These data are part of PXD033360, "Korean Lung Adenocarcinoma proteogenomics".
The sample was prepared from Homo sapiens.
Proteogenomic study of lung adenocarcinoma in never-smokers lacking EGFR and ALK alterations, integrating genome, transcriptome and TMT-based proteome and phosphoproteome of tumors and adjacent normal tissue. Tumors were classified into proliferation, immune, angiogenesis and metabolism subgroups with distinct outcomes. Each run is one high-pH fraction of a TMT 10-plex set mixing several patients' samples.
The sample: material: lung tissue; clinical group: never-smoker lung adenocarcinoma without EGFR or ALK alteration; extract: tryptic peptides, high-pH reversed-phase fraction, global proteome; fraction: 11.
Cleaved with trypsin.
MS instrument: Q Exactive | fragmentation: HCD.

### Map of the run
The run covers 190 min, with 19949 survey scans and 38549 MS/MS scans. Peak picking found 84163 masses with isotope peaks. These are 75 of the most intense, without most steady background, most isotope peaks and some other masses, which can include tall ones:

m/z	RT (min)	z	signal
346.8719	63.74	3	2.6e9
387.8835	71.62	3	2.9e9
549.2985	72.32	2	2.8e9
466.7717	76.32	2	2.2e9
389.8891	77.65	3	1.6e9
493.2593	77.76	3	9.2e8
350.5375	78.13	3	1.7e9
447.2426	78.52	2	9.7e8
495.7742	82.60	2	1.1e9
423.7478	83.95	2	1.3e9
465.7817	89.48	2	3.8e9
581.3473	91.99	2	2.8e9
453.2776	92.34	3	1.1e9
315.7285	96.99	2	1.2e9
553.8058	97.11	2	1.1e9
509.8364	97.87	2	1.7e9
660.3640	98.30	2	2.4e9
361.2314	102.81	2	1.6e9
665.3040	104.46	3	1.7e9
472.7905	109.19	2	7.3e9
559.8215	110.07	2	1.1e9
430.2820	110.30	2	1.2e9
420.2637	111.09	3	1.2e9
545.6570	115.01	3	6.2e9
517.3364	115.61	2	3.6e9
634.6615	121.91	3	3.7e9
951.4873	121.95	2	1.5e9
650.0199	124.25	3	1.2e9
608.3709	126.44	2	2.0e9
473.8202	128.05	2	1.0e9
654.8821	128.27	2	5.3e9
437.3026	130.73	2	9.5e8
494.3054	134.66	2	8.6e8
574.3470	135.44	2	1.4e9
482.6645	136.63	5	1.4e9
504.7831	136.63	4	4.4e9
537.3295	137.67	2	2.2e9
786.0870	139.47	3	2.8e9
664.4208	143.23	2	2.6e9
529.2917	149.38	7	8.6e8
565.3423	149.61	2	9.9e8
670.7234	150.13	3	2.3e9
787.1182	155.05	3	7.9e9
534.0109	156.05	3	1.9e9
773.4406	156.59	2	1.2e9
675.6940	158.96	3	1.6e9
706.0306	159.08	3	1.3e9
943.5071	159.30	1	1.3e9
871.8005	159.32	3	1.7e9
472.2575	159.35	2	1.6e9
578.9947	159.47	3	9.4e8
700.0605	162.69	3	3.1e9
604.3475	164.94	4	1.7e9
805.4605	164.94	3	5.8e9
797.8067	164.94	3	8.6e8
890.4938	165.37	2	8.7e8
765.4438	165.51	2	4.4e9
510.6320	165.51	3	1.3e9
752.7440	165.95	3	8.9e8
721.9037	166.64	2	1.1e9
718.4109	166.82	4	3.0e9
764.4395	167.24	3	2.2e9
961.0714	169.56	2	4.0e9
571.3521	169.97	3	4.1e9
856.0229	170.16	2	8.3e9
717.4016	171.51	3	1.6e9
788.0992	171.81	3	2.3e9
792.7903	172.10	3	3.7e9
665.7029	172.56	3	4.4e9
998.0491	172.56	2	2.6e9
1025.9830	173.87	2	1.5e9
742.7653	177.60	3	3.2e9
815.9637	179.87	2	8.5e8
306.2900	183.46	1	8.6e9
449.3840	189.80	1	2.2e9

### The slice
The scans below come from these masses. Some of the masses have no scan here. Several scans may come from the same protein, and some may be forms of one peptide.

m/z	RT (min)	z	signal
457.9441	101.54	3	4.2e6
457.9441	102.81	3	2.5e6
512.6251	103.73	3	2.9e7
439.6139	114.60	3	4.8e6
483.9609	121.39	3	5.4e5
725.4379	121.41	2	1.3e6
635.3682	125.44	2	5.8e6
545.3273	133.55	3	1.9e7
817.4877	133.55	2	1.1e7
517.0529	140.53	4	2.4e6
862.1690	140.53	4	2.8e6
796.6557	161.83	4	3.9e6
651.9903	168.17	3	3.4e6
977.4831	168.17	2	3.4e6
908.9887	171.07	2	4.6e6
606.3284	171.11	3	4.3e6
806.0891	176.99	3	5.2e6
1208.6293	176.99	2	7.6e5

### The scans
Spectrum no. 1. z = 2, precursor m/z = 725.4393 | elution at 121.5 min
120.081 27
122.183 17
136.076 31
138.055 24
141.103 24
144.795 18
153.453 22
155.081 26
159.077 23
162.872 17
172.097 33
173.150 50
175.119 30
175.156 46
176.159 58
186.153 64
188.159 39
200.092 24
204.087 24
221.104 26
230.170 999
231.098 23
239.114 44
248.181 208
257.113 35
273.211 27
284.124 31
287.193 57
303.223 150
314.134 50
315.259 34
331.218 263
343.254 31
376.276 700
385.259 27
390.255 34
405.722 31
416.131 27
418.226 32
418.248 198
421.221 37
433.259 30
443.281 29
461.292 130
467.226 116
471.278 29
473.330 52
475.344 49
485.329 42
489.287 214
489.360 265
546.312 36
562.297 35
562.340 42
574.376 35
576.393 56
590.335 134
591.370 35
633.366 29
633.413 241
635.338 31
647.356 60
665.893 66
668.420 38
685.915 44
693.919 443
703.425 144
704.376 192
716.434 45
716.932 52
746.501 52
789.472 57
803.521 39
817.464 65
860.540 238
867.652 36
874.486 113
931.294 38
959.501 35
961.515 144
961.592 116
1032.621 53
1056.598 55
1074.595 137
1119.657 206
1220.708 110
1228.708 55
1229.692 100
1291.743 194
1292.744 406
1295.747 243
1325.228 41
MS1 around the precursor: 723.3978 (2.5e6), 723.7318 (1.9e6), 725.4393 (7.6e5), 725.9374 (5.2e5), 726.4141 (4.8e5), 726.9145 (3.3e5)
Potential peptides: {"[+229.1629]-TSATGGLGSIK[+229.1629]": "firm"}
Ion assignments:
m/z 159.077: internal-SA
m/z 230.170: whole tag
m/z 303.223: a1
m/z 331.218: b1
m/z 376.276: y1
m/z 390.255: a2
m/z 418.248: b2
m/z 461.292: a3
m/z 471.278: b3-H2O
m/z 489.287: b3
m/z 489.360: y2
m/z 562.340: a4
m/z 576.393: y3
m/z 590.335: b4
m/z 633.413: y4
m/z 647.356: b5
m/z 704.376: b6
m/z 716.434: p-H2O^2
m/z 716.932: p-H2O^2+i
m/z 746.501: y5
m/z 789.472: a7
m/z 803.521: y6
m/z 817.464: b7
m/z 860.540: y7
m/z 874.486: b8
m/z 961.515: b9
m/z 961.592: y8
m/z 1032.621: y9
m/z 1056.598: b10-H2O
m/z 1074.595: b10
m/z 1119.657: y10

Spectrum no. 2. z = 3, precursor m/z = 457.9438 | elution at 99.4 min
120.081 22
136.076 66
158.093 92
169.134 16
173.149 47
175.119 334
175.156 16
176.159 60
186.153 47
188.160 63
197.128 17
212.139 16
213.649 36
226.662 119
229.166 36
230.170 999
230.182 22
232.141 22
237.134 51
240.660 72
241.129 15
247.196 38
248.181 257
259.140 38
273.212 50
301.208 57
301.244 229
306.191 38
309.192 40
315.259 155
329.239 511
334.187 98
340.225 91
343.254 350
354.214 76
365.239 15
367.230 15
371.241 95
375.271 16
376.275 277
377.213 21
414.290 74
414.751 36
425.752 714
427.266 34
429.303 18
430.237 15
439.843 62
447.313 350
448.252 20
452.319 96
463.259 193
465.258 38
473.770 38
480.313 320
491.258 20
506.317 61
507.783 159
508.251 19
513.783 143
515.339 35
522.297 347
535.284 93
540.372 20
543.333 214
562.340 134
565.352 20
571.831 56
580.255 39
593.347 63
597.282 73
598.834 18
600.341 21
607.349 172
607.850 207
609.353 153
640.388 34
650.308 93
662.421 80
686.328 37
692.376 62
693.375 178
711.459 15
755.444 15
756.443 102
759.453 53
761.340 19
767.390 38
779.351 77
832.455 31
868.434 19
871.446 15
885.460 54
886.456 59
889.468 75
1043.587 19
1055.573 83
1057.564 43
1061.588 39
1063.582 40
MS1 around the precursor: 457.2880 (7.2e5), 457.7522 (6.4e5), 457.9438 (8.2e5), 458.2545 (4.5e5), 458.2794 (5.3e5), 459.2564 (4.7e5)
Potential peptides: {"[+229.1629]-VPPRMDAK[+229.1629]": "firm"}
Ion assignments:
m/z 230.170: whole tag
m/z 301.244: a1
m/z 329.239: b1
m/z 340.225: b4^2
m/z 376.275: y1
m/z 429.303: y2-H2O
m/z 447.313: y2
m/z 463.259: b6^2
m/z 465.258: y6-NH3^2
m/z 473.770: y6^2
m/z 513.783: y7-NH3^2
m/z 522.297: y7^2
m/z 562.340: y3
m/z 597.282: internal-PPRMD
m/z 662.421: b4-NH3
m/z 693.375: y4
m/z 832.455: y5-NH3
m/z 1043.587: y7

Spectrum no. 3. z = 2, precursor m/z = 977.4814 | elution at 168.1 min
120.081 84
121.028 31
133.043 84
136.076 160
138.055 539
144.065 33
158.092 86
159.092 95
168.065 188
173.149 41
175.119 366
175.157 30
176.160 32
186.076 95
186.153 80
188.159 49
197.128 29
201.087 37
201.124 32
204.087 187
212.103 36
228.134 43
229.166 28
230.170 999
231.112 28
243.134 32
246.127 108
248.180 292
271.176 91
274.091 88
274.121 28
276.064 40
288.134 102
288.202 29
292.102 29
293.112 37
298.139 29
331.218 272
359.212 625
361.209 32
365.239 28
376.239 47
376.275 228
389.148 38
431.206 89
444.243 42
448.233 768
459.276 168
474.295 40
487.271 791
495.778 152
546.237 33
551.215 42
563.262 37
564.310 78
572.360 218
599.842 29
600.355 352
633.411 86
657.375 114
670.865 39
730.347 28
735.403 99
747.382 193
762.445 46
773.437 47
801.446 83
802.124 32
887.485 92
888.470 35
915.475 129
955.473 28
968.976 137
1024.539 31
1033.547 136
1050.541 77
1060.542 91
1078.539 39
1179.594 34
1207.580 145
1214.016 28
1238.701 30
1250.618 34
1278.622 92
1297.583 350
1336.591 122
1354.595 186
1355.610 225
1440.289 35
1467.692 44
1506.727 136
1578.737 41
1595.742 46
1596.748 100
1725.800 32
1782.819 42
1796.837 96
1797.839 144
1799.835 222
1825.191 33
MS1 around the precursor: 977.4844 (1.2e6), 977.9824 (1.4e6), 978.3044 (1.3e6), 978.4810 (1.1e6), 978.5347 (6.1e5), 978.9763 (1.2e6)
Potential peptides: {"[+229.1629]-EQLGE[-18.0106]FYEALDC[+57.0215]LR": "good"}
Ion assignments:
m/z 120.081: imm F
m/z 133.043: imm C(cam)
m/z 136.076: imm Y
m/z 158.092: y1-NH3
m/z 175.119: y1
m/z 201.087: internal-EA
m/z 230.170: whole tag
m/z 246.127: internal-C[+57.0215]L-CO
m/z 271.176: y2-NH3
m/z 274.121: internal-C[+57.0215]L
m/z 276.064: internal-DC[+57.0215]
m/z 288.202: y2
m/z 293.112: internal-YE
m/z 331.218: a1
m/z 359.212: b1
m/z 389.148: internal-LDC[+57.0215]
m/z 431.206: y3-NH3
m/z 448.233: y3
m/z 459.276: a2
m/z 487.271: b2
m/z 546.237: y4-NH3
m/z 551.215: internal-E[-18.0106]FYE
m/z 563.262: y4
m/z 572.360: a3
m/z 600.355: b3
m/z 657.375: b4
m/z 730.347: y6-NH3
m/z 747.382: y6
m/z 887.485: a6
m/z 915.475: b6
m/z 968.976: p-NH3^2
m/z 1050.541: a7
m/z 1078.539: b7
m/z 1179.594: a8
m/z 1207.580: b8
m/z 1250.618: a9
m/z 1278.622: b9
m/z 1297.583: y10
m/z 1336.591: y11-H2O
m/z 1354.595: y11
m/z 1467.692: y12
m/z 1506.727: b11
m/z 1578.737: y13-NH3
m/z 1595.742: y13

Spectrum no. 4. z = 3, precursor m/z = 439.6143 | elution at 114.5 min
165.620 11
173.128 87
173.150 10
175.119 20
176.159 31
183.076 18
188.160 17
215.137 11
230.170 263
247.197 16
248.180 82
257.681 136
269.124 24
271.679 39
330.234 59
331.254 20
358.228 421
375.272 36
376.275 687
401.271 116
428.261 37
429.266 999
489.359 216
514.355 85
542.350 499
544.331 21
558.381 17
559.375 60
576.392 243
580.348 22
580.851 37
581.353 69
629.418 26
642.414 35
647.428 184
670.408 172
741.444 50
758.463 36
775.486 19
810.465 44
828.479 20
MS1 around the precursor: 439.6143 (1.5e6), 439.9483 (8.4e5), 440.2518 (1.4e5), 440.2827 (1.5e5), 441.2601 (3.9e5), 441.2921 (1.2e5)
Potential peptides: {"[+229.1629]-QAIQASIK[+229.1629]": "firm"}
Ion assignments:
m/z 230.170: whole tag
m/z 330.234: a1
m/z 358.228: b1
m/z 376.275: y1
m/z 401.271: a2
m/z 429.266: b2
m/z 489.359: y2
m/z 514.355: a3
m/z 542.350: b3
m/z 558.381: y3-H2O
m/z 576.392: y3
m/z 629.418: y4-H2O
m/z 642.414: a4
m/z 647.428: y4
m/z 670.408: b4
m/z 741.444: b5
m/z 758.463: y5-NH3
m/z 775.486: y5
m/z 810.465: b6-H2O
m/z 828.479: b6

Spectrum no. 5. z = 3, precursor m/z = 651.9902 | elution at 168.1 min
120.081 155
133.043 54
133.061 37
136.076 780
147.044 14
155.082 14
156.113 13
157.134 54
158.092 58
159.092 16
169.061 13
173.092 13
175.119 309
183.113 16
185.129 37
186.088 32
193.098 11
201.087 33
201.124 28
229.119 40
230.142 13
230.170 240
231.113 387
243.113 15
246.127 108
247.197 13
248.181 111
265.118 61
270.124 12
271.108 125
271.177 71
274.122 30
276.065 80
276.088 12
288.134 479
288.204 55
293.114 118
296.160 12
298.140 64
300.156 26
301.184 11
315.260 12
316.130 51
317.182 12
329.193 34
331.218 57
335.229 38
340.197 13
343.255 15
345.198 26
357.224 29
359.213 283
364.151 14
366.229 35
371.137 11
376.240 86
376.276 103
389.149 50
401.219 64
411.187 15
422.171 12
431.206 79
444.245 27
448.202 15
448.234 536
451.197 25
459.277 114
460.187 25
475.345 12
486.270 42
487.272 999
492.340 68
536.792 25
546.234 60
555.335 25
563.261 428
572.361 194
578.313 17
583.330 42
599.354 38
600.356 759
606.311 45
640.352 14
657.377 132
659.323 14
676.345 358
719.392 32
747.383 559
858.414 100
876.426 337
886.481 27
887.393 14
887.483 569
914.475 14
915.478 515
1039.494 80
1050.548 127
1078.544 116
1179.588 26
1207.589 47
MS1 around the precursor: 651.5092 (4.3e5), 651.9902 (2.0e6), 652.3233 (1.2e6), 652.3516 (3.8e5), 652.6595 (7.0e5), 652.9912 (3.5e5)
Same neutral mass as scan 3, in a different charge state and at about the same time. Shared peaks include scan 3's b6, b7, b8, y1, y2, y3, y4 and y6.
Potential peptides: {"[+229.1629]-EQLGE[-18.0106]FYEALDC[+57.0215]LR": "good"}
Ion assignments:
m/z 120.081: imm F
m/z 133.043: imm C(cam)
m/z 136.076: imm Y
m/z 157.134: internal-AL-CO
m/z 158.092: y1-NH3
m/z 169.061: internal-GE[-18.0106]
m/z 173.092: internal-EA-CO
m/z 175.119: y1
m/z 185.129: internal-AL
m/z 201.087: internal-EA
m/z 201.124: internal-LD-CO
m/z 229.119: internal-LD
m/z 230.170: whole tag
m/z 246.127: internal-C[+57.0215]L-CO
m/z 265.118: internal-YE-CO
m/z 271.177: y2-NH3
m/z 274.122: internal-C[+57.0215]L
m/z 276.065: internal-DC[+57.0215]
m/z 288.204: y2
m/z 293.114: internal-YE
m/z 300.156: internal-ALD
m/z 316.130: internal-GE[-18.0106]F
m/z 331.218: a1
m/z 359.213: b1
m/z 364.151: internal-YEA
m/z 389.149: internal-LDC[+57.0215]
m/z 422.171: internal-E[-18.0106]FY
m/z 431.206: y3-NH3
m/z 448.234: y3
m/z 459.277: a2
m/z 460.187: internal-ALDC[+57.0215]
m/z 487.272: b2
m/z 546.234: y4-NH3
m/z 563.261: y4
m/z 572.361: a3
m/z 583.330: b3-NH3
m/z 600.356: b3
m/z 640.352: b4-NH3
m/z 657.377: b4
m/z 659.323: y5-NH3
m/z 676.345: y5
m/z 747.383: y6
m/z 858.414: y7-H2O
m/z 876.426: y7
m/z 887.483: a6
m/z 915.478: b6
m/z 1039.494: y8
m/z 1050.548: a7
m/z 1078.544: b7
m/z 1179.588: a8
m/z 1207.589: b8

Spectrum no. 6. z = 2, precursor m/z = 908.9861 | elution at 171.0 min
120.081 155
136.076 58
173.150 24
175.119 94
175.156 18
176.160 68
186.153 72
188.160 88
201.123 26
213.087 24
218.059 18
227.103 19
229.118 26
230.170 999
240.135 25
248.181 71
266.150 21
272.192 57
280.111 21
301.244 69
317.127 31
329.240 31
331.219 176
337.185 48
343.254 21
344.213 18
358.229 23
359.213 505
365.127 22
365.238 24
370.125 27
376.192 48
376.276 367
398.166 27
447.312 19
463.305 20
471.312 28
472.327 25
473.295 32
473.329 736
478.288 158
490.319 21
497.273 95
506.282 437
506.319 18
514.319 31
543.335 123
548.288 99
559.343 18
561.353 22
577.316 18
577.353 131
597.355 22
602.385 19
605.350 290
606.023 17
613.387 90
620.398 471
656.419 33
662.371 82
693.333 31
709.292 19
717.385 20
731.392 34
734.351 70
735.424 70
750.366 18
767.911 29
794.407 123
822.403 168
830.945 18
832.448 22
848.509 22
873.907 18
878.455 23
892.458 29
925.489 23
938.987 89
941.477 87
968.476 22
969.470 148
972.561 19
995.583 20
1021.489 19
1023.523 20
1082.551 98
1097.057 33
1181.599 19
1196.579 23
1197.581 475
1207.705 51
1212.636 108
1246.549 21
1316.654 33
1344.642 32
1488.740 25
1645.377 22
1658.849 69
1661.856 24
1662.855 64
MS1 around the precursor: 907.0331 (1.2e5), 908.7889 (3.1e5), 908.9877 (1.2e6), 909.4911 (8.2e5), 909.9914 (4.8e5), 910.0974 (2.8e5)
Potential peptides: {"[+229.1629]-EFVGC[+57.0215]FIDFPK[+229.1629]": "firm"}
Ion assignments:
m/z 120.081: imm F
m/z 201.123: internal-ID-CO
m/z 218.059: internal-GC[+57.0215]
m/z 229.118: internal-ID
m/z 230.170: whole tag
m/z 317.127: internal-VGC[+57.0215]
m/z 331.219: a1
m/z 359.213: b1
m/z 365.127: internal-GC[+57.0215]F
m/z 376.276: y1
m/z 473.329: y2
m/z 478.288: a2
m/z 506.282: b2
m/z 577.353: a3
m/z 602.385: y3-H2O
m/z 605.350: b3
m/z 620.398: y3
m/z 662.371: b4
m/z 735.424: y4
m/z 794.407: a5
m/z 822.403: b5
m/z 848.509: y5
m/z 941.477: a6
m/z 969.470: b6
m/z 995.583: y6
m/z 1082.551: b7
m/z 1197.581: b8
m/z 1212.636: y8
m/z 1316.654: a9
m/z 1344.642: b9

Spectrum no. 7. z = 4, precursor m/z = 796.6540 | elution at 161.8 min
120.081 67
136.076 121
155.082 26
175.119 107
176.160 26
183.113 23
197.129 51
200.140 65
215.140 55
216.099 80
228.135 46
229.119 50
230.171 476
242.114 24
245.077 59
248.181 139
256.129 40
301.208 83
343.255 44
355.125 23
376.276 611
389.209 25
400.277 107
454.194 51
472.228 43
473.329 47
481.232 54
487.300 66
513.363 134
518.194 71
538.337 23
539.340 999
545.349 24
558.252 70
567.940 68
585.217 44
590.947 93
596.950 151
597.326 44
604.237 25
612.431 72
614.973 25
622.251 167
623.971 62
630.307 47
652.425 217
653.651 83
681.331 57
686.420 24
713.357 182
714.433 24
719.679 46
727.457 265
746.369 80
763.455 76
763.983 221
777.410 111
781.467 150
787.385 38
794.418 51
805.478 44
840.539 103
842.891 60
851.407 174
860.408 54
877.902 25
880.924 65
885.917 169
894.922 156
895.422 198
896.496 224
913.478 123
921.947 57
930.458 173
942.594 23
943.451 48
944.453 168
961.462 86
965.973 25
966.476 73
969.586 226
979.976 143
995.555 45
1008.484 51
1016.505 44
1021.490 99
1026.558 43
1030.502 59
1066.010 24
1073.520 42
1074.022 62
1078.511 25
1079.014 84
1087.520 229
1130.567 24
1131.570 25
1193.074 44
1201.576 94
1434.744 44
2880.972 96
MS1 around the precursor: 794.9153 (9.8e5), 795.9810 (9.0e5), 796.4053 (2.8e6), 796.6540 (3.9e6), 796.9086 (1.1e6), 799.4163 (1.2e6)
Potential peptides: {"[+229.1629]-ERFDRFNAC[+57.0215]FESVATNIDEIYK[+229.1629] isolated at M+1": "firm"}
Ion assignments:
m/z 120.081: imm F
m/z 136.076: imm Y
m/z 200.140: internal-NI-CO
m/z 216.099: internal-TN
m/z 228.135: internal-NI
m/z 229.119: internal-ID
m/z 230.171: whole tag
m/z 245.077: internal-DE
m/z 376.276: y1
m/z 389.209: b4^2
m/z 539.340: y2
m/z 567.940: b11^3
m/z 596.950: b12^3
m/z 652.425: y3
m/z 653.651: b14^3
m/z 763.455: y4-H2O
m/z 777.410: b4
m/z 781.467: y4
m/z 842.891: b11-NH3^2
m/z 851.407: b11^2
m/z 885.917: b12-H2O^2
m/z 894.922: b12^2
m/z 895.422: b12^2+i
m/z 896.496: y5
m/z 944.453: b13^2
m/z 979.976: b14^2
m/z 1021.490: b15-H2O^2
m/z 1030.502: b15^2
m/z 1078.511: b16-H2O^2
m/z 1079.014: b16-NH3^2
m/z 1087.520: b16^2
m/z 1201.576: b18^2

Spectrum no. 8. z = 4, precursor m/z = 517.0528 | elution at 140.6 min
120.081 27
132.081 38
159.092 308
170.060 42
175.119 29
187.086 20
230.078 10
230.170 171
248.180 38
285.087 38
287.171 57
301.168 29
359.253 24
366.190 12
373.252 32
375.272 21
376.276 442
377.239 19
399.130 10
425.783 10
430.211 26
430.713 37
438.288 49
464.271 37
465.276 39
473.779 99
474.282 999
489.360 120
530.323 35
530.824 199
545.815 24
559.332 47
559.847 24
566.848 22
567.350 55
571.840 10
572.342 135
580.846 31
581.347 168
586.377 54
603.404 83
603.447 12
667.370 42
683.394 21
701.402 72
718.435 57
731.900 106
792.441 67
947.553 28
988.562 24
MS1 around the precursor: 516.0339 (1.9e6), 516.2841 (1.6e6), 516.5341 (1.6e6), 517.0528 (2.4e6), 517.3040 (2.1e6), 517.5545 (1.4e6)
Potential peptides: {"[+229.1629]-K[+229.1629]SASDLTWDNLK[+229.1629]": "firm"}
Ion assignments:
m/z 159.092: imm W
m/z 230.078: internal-DN
m/z 230.170: whole tag
m/z 359.253: y1-NH3
m/z 373.252: b3^2
m/z 376.276: y1
m/z 465.276: b5-H2O^2
m/z 474.282: b5^2
m/z 489.360: y2
m/z 530.824: b6^2
m/z 572.342: b7-H2O^2
m/z 581.347: b7^2
m/z 586.377: y3-NH3
m/z 603.404: y3
m/z 701.402: y4-NH3
m/z 718.435: y4
m/z 731.900: b9^2
m/z 947.553: b5

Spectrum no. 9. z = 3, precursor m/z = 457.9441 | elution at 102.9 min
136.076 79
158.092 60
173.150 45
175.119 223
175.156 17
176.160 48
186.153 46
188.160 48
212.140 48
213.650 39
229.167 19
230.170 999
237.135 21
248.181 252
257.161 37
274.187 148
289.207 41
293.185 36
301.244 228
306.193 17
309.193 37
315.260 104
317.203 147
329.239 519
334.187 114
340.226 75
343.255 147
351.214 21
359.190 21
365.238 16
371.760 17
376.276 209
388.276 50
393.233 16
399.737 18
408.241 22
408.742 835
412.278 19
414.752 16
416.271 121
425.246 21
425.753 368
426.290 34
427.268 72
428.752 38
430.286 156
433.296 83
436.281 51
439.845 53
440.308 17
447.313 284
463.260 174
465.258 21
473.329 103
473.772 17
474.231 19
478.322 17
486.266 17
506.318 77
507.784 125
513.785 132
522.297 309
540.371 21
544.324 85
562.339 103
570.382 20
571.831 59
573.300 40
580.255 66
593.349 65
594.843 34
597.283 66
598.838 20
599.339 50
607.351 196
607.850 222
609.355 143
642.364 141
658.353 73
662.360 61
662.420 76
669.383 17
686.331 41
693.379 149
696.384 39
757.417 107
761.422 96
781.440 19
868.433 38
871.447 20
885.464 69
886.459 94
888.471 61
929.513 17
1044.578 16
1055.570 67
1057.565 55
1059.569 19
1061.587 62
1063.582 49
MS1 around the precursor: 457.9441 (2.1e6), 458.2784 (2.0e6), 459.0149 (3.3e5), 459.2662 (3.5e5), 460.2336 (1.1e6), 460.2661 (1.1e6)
The same precursor as scan 2, but 4 min later. The peaks in common include that scan's b4^2, b6^2, y1, y2, y3, y4, y6^2 and y7^2.
Potential peptides: {"[+229.1629]-VPPRMDAK[+229.1629]": "firm"}
Ion assignments:
m/z 230.170: whole tag
m/z 301.244: a1
m/z 329.239: b1
m/z 340.226: b4^2
m/z 351.214: internal-PPR
m/z 376.276: y1
m/z 425.246: y5^2
m/z 426.290: b2
m/z 430.286: y2-NH3
m/z 447.313: y2
m/z 463.260: b6^2
m/z 465.258: y6-NH3^2
m/z 473.772: y6^2
m/z 513.785: y7-NH3^2
m/z 522.297: y7^2
m/z 544.324: y3-H2O
m/z 562.339: y3
m/z 597.283: internal-PPRMD
m/z 662.420: b4-NH3
m/z 693.379: y4
m/z 929.513: y6-NH3

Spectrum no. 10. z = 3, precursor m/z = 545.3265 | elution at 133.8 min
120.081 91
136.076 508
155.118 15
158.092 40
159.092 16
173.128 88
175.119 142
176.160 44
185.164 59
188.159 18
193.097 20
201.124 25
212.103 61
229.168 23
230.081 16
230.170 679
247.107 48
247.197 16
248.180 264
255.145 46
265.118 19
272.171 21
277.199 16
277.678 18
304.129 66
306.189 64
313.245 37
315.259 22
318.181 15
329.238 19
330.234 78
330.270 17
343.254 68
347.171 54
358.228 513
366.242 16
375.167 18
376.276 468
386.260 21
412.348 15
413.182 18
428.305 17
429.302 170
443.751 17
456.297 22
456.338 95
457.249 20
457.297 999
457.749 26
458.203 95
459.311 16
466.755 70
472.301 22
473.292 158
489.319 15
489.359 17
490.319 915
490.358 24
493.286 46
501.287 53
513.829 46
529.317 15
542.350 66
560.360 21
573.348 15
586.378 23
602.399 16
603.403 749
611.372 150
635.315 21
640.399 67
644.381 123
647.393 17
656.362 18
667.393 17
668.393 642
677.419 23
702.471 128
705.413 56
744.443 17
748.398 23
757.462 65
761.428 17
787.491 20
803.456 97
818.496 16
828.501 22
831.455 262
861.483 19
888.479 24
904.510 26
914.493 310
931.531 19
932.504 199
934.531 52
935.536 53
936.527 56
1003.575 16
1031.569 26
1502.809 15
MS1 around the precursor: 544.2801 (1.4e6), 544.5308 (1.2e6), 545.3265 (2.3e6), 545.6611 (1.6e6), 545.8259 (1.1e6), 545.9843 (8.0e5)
Potential peptides: {"[+229.1629]-QVPGGYTVINK[+229.1629]": "firm"}
Ion assignments:
m/z 136.076: imm Y
m/z 173.128: internal-TV-CO
m/z 201.124: internal-TV
m/z 212.103: internal-PGG
m/z 230.170: whole tag
m/z 247.107: internal-YT-H2O
m/z 265.118: internal-YT
m/z 330.234: a1
m/z 358.228: b1
m/z 375.167: internal-PGGY
m/z 376.276: y1
m/z 429.302: a2
m/z 457.297: b2
m/z 473.292: y2-NH3
m/z 490.319: y2
m/z 586.378: y3-NH3
m/z 603.403: y3
m/z 611.372: b4
m/z 640.399: a5
m/z 668.393: b5
m/z 702.471: y4
m/z 803.456: a6
m/z 831.455: b6
m/z 904.510: a7
m/z 914.493: b7-H2O
m/z 932.504: b7
m/z 1003.575: a8
m/z 1031.569: b8

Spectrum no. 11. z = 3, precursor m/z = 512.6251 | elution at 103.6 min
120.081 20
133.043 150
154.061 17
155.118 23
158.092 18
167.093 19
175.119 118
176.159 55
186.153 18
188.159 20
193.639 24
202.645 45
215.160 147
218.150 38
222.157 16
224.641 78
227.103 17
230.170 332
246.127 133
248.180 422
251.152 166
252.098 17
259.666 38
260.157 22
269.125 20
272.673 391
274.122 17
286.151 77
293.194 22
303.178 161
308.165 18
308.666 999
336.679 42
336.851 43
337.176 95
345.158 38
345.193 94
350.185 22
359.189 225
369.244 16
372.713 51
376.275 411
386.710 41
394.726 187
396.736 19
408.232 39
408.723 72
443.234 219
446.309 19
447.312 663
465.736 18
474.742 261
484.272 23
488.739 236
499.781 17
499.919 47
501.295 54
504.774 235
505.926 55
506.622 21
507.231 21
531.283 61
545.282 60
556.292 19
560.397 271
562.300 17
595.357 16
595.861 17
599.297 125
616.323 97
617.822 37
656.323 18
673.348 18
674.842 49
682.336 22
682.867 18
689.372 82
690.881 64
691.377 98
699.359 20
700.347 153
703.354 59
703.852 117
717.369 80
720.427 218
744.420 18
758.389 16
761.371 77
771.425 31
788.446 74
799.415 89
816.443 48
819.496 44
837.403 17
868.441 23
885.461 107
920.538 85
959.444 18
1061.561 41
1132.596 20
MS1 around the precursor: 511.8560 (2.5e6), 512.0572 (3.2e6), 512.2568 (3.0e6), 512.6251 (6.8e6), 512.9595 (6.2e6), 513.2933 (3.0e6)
Potential peptides: {"[+229.1629]-RDDTVC[+57.0215]LAK[+229.1629]": "firm"}
Ion assignments:
m/z 133.043: imm C(cam)
m/z 193.639: b1^2
m/z 230.170: whole tag
m/z 246.127: internal-C[+57.0215]L-CO
m/z 251.152: b2^2
m/z 274.122: internal-C[+57.0215]L
m/z 308.666: b3^2
m/z 345.158: internal-C[+57.0215]LA
m/z 350.185: b4-H2O^2
m/z 359.189: b4^2
m/z 376.275: y1
m/z 408.723: b5^2
m/z 447.312: y2
m/z 484.272: b2-NH3
m/z 488.739: b6^2
m/z 501.295: b2
m/z 506.622: p-H2O^3
m/z 545.282: b7^2
m/z 560.397: y3
m/z 599.297: b3-NH3
m/z 616.323: b3
m/z 699.359: b4-H2O
m/z 700.347: b4-NH3
m/z 717.369: b4
m/z 720.427: y4
m/z 788.446: a5
m/z 799.415: b5-NH3
m/z 816.443: b5
m/z 819.496: y5
m/z 920.538: y6
m/z 959.444: b6-NH3
m/z 1132.596: y8-H2O

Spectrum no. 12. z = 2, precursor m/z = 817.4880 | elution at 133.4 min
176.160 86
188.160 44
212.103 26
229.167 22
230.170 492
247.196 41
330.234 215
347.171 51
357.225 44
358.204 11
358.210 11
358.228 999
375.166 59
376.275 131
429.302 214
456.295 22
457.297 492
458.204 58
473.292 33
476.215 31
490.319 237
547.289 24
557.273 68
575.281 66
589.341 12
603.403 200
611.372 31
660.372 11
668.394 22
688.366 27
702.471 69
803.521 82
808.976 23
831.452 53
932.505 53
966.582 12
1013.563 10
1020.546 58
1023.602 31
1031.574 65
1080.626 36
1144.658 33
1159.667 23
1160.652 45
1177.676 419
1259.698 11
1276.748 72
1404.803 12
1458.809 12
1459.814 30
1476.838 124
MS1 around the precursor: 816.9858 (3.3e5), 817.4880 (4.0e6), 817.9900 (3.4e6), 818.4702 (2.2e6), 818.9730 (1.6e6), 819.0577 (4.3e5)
The same neutral mass as scan 10, at another charge and at about the same time. Shared peaks include scan 10's b5, b6, b7, b8, y1, y2, y3 and y4.
Potential peptides: {"[+229.1629]-QVPGGYTVINK[+229.1629]": "firm"}
Ion assignments:
m/z 212.103: internal-PGG
m/z 230.170: whole tag
m/z 330.234: a1
m/z 358.228: b1
m/z 375.166: internal-PGGY
m/z 376.275: y1
m/z 429.302: a2
m/z 457.297: b2
m/z 473.292: y2-NH3
m/z 476.215: internal-PGGYT
m/z 490.319: y2
m/z 575.281: internal-PGGYTV
m/z 589.341: y9^2
m/z 603.403: y3
m/z 611.372: b4
m/z 668.394: b5
m/z 702.471: y4
m/z 803.521: y5
m/z 808.976: p-NH3^2
m/z 831.452: b6
m/z 932.505: b7
m/z 966.582: y6
m/z 1013.563: b8-H2O
m/z 1023.602: y7
m/z 1031.574: b8
m/z 1080.626: y8
m/z 1144.658: b9
m/z 1159.667: y9-H2O
m/z 1160.652: y9-NH3
m/z 1177.676: y9
m/z 1276.748: y10

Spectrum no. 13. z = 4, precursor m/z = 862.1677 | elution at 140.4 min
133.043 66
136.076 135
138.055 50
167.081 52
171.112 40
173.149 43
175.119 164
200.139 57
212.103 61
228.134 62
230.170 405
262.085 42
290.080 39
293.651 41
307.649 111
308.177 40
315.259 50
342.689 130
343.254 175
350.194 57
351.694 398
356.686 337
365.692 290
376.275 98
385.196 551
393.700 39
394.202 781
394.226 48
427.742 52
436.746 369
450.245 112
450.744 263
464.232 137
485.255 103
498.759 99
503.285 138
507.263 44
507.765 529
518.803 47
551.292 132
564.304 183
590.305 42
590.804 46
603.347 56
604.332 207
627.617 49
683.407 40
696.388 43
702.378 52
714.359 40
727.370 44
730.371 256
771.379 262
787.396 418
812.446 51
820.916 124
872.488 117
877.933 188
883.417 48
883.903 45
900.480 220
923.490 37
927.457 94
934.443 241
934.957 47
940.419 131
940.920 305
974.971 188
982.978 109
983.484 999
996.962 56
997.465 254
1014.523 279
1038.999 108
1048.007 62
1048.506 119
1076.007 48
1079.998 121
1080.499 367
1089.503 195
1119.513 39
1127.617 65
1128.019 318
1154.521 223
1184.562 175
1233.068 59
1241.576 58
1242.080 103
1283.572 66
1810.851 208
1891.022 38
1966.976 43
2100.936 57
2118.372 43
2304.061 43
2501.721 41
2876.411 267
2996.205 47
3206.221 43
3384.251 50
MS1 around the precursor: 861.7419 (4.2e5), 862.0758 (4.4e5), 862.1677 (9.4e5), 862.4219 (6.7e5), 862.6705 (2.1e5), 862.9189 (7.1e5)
Potential peptides: {"[+229.1629]-LC[+57.0215]M[+15.9949]GSGLNLC[+57.0215]EPNNK[+229.1629]EGYYGYTGAFR": "firm"}
Ion assignments:
m/z 133.043: imm C(cam)
m/z 136.076: imm Y
m/z 175.119: y1
m/z 230.170: whole tag
m/z 315.259: a1
m/z 343.254: b1
m/z 450.245: y4
m/z 503.285: b2
m/z 551.292: y5
m/z 683.407: internal-PNNK[+229.1629]
m/z 714.359: y6
m/z 730.371: b5-CH4SO
m/z 771.379: y7
m/z 787.396: b6-CH4SO
m/z 812.446: internal-PNNK[+229.1629]E
m/z 820.916: y12^2
m/z 877.933: y13^2
m/z 900.480: b7-CH4SO
m/z 934.443: y8
m/z 934.957: y14^2
m/z 974.971: y15-NH3^2
m/z 983.484: y15^2
m/z 1014.523: b8-CH4SO
m/z 1038.999: y16-H2O^2
m/z 1048.007: y16^2
m/z 1048.506: y16^2+i
m/z 1119.513: y17-NH3^2
m/z 1128.019: y17^2
m/z 1154.521: y10
m/z 1184.562: y18^2
m/z 1233.068: y19-NH3^2
m/z 1241.576: y19^2
m/z 1242.080: y19^2+i
m/z 1283.572: y11

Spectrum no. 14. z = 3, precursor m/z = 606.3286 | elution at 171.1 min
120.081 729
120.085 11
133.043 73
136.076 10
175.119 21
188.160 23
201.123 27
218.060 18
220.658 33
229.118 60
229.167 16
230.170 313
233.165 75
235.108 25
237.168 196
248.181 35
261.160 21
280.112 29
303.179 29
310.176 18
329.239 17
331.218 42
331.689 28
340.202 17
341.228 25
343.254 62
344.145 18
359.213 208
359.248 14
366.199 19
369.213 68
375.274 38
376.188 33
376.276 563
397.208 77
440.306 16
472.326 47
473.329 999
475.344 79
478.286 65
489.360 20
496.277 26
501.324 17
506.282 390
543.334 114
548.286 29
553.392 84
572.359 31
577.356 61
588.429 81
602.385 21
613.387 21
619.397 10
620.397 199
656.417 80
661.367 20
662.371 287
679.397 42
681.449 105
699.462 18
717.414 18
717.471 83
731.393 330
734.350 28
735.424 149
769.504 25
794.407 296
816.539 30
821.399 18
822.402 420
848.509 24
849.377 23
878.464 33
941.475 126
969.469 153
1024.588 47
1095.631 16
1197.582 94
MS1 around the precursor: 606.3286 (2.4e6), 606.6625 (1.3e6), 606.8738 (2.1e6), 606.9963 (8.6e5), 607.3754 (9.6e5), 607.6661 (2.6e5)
Same neutral mass as scan 6, in a different charge state and at about the same time. Shared peaks include scan 6's b5, b6, b8, y1, y2, y3, y4 and y5.
Potential peptides: {"[+229.1629]-EFVGC[+57.0215]FIDFPK[+229.1629]": "firm"}
Ion assignments:
m/z 120.081: imm F
m/z 133.043: imm C(cam)
m/z 201.123: internal-ID-CO
m/z 218.060: internal-GC[+57.0215]
m/z 229.118: internal-ID
m/z 230.170: whole tag
m/z 233.165: internal-FI-CO
m/z 237.168: y2^2
m/z 261.160: internal-FI
m/z 331.218: a1
m/z 359.213: b1
m/z 359.248: y1-NH3
m/z 376.188: internal-FID
m/z 376.276: y1
m/z 473.329: y2
m/z 478.286: a2
m/z 506.282: b2
m/z 577.356: a3
m/z 602.385: y3-H2O
m/z 620.397: y3
m/z 662.371: b4
m/z 717.414: y4-H2O
m/z 735.424: y4
m/z 794.407: a5
m/z 822.402: b5
m/z 848.509: y5
m/z 941.475: a6
m/z 969.469: b6
m/z 1197.582: b8

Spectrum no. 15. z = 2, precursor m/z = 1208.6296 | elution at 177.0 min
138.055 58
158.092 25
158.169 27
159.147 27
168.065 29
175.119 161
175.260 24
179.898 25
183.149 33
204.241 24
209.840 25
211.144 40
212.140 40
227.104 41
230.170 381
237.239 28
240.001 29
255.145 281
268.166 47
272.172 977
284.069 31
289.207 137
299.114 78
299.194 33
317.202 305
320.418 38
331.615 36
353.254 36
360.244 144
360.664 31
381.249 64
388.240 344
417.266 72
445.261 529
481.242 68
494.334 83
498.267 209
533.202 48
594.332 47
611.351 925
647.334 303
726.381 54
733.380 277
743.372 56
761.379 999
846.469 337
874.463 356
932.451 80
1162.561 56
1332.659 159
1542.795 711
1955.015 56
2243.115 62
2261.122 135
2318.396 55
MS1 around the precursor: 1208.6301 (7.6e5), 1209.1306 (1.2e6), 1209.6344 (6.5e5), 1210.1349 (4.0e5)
Potential peptides: {"[+229.1629]-SAGW[+15.9949]NIPIGLLYC[+57.0215]DLPEPR": "good"}
Ion assignments:
m/z 158.092: y1-NH3
m/z 175.119: y1
m/z 183.149: internal-IP-CO
m/z 211.144: internal-IP
m/z 227.104: internal-PE
m/z 230.170: whole tag
m/z 255.145: y2-NH3
m/z 268.166: internal-PIG
m/z 272.172: y2
m/z 289.207: a1
m/z 317.202: b1
m/z 360.244: a2
m/z 381.249: internal-IPIG
m/z 388.240: b2
m/z 417.266: a3
m/z 445.261: b3
m/z 481.242: y4-NH3
m/z 494.334: internal-PIGLL
m/z 498.267: y4
m/z 611.351: y5
m/z 647.334: b4
m/z 726.381: y6
m/z 733.380: a5
m/z 743.372: b5-H2O
m/z 761.379: b5
m/z 846.469: a6
m/z 874.463: b6
m/z 1162.561: y9
m/z 1332.659: y11
m/z 1542.795: y13

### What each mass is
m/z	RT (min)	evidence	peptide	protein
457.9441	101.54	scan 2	[+229.1629]-VPPRMDAK[+229.1629]	TF
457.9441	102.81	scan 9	[+229.1629]-VPPRMDAK[+229.1629]	TF
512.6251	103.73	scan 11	[+229.1629]-RDDTVC[+57.0215]LAK[+229.1629]	TF
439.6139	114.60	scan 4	[+229.1629]-QAIQASIK[+229.1629]	GALNT7
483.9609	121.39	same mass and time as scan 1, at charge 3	[+229.1629]-TSATGGLGSIK[+229.1629]	NF1
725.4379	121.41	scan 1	[+229.1629]-TSATGGLGSIK[+229.1629]	NF1
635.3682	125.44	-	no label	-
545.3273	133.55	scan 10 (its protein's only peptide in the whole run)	[+229.1629]-QVPGGYTVINK[+229.1629]	HGD (rests on one peptide)
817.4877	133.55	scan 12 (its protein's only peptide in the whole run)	[+229.1629]-QVPGGYTVINK[+229.1629]	HGD (rests on one peptide)
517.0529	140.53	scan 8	[+229.1629]-K[+229.1629]SASDLTWDNLK[+229.1629]	TF
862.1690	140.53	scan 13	[+229.1629]-LC[+57.0215]M[+15.9949]GSGLNLC[+57.0215]EPNNK[+229.1629]EGYYGYTGAFR	TF
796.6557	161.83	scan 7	[+229.1629]-ERFDRFNAC[+57.0215]FESVATNIDEIYK[+229.1629] isolated at M+1	SMC1A
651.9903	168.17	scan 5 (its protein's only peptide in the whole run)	[+229.1629]-EQLGE[-18.0106]FYEALDC[+57.0215]LR	ORM1 (rests on one peptide)
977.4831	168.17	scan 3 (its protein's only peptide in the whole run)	[+229.1629]-EQLGE[-18.0106]FYEALDC[+57.0215]LR	ORM1 (rests on one peptide)
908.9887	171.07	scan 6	[+229.1629]-EFVGC[+57.0215]FIDFPK[+229.1629]	ECI2
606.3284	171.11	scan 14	[+229.1629]-EFVGC[+57.0215]FIDFPK[+229.1629]	ECI2
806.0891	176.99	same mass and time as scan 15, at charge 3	[+229.1629]-SAGW[+15.9949]NIPIGLLYC[+57.0215]DLPEPR	TF
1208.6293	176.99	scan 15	[+229.1629]-SAGW[+15.9949]NIPIGLLYC[+57.0215]DLPEPR	TF

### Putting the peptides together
- Scans 2, 8, 9, 11, 13 and 15: 5 peptides of Serotransferrin (TF, P02787). These scans cover residues 144-162, 324-331, 453-464, 516-541 and 651-659 of its 698 residues.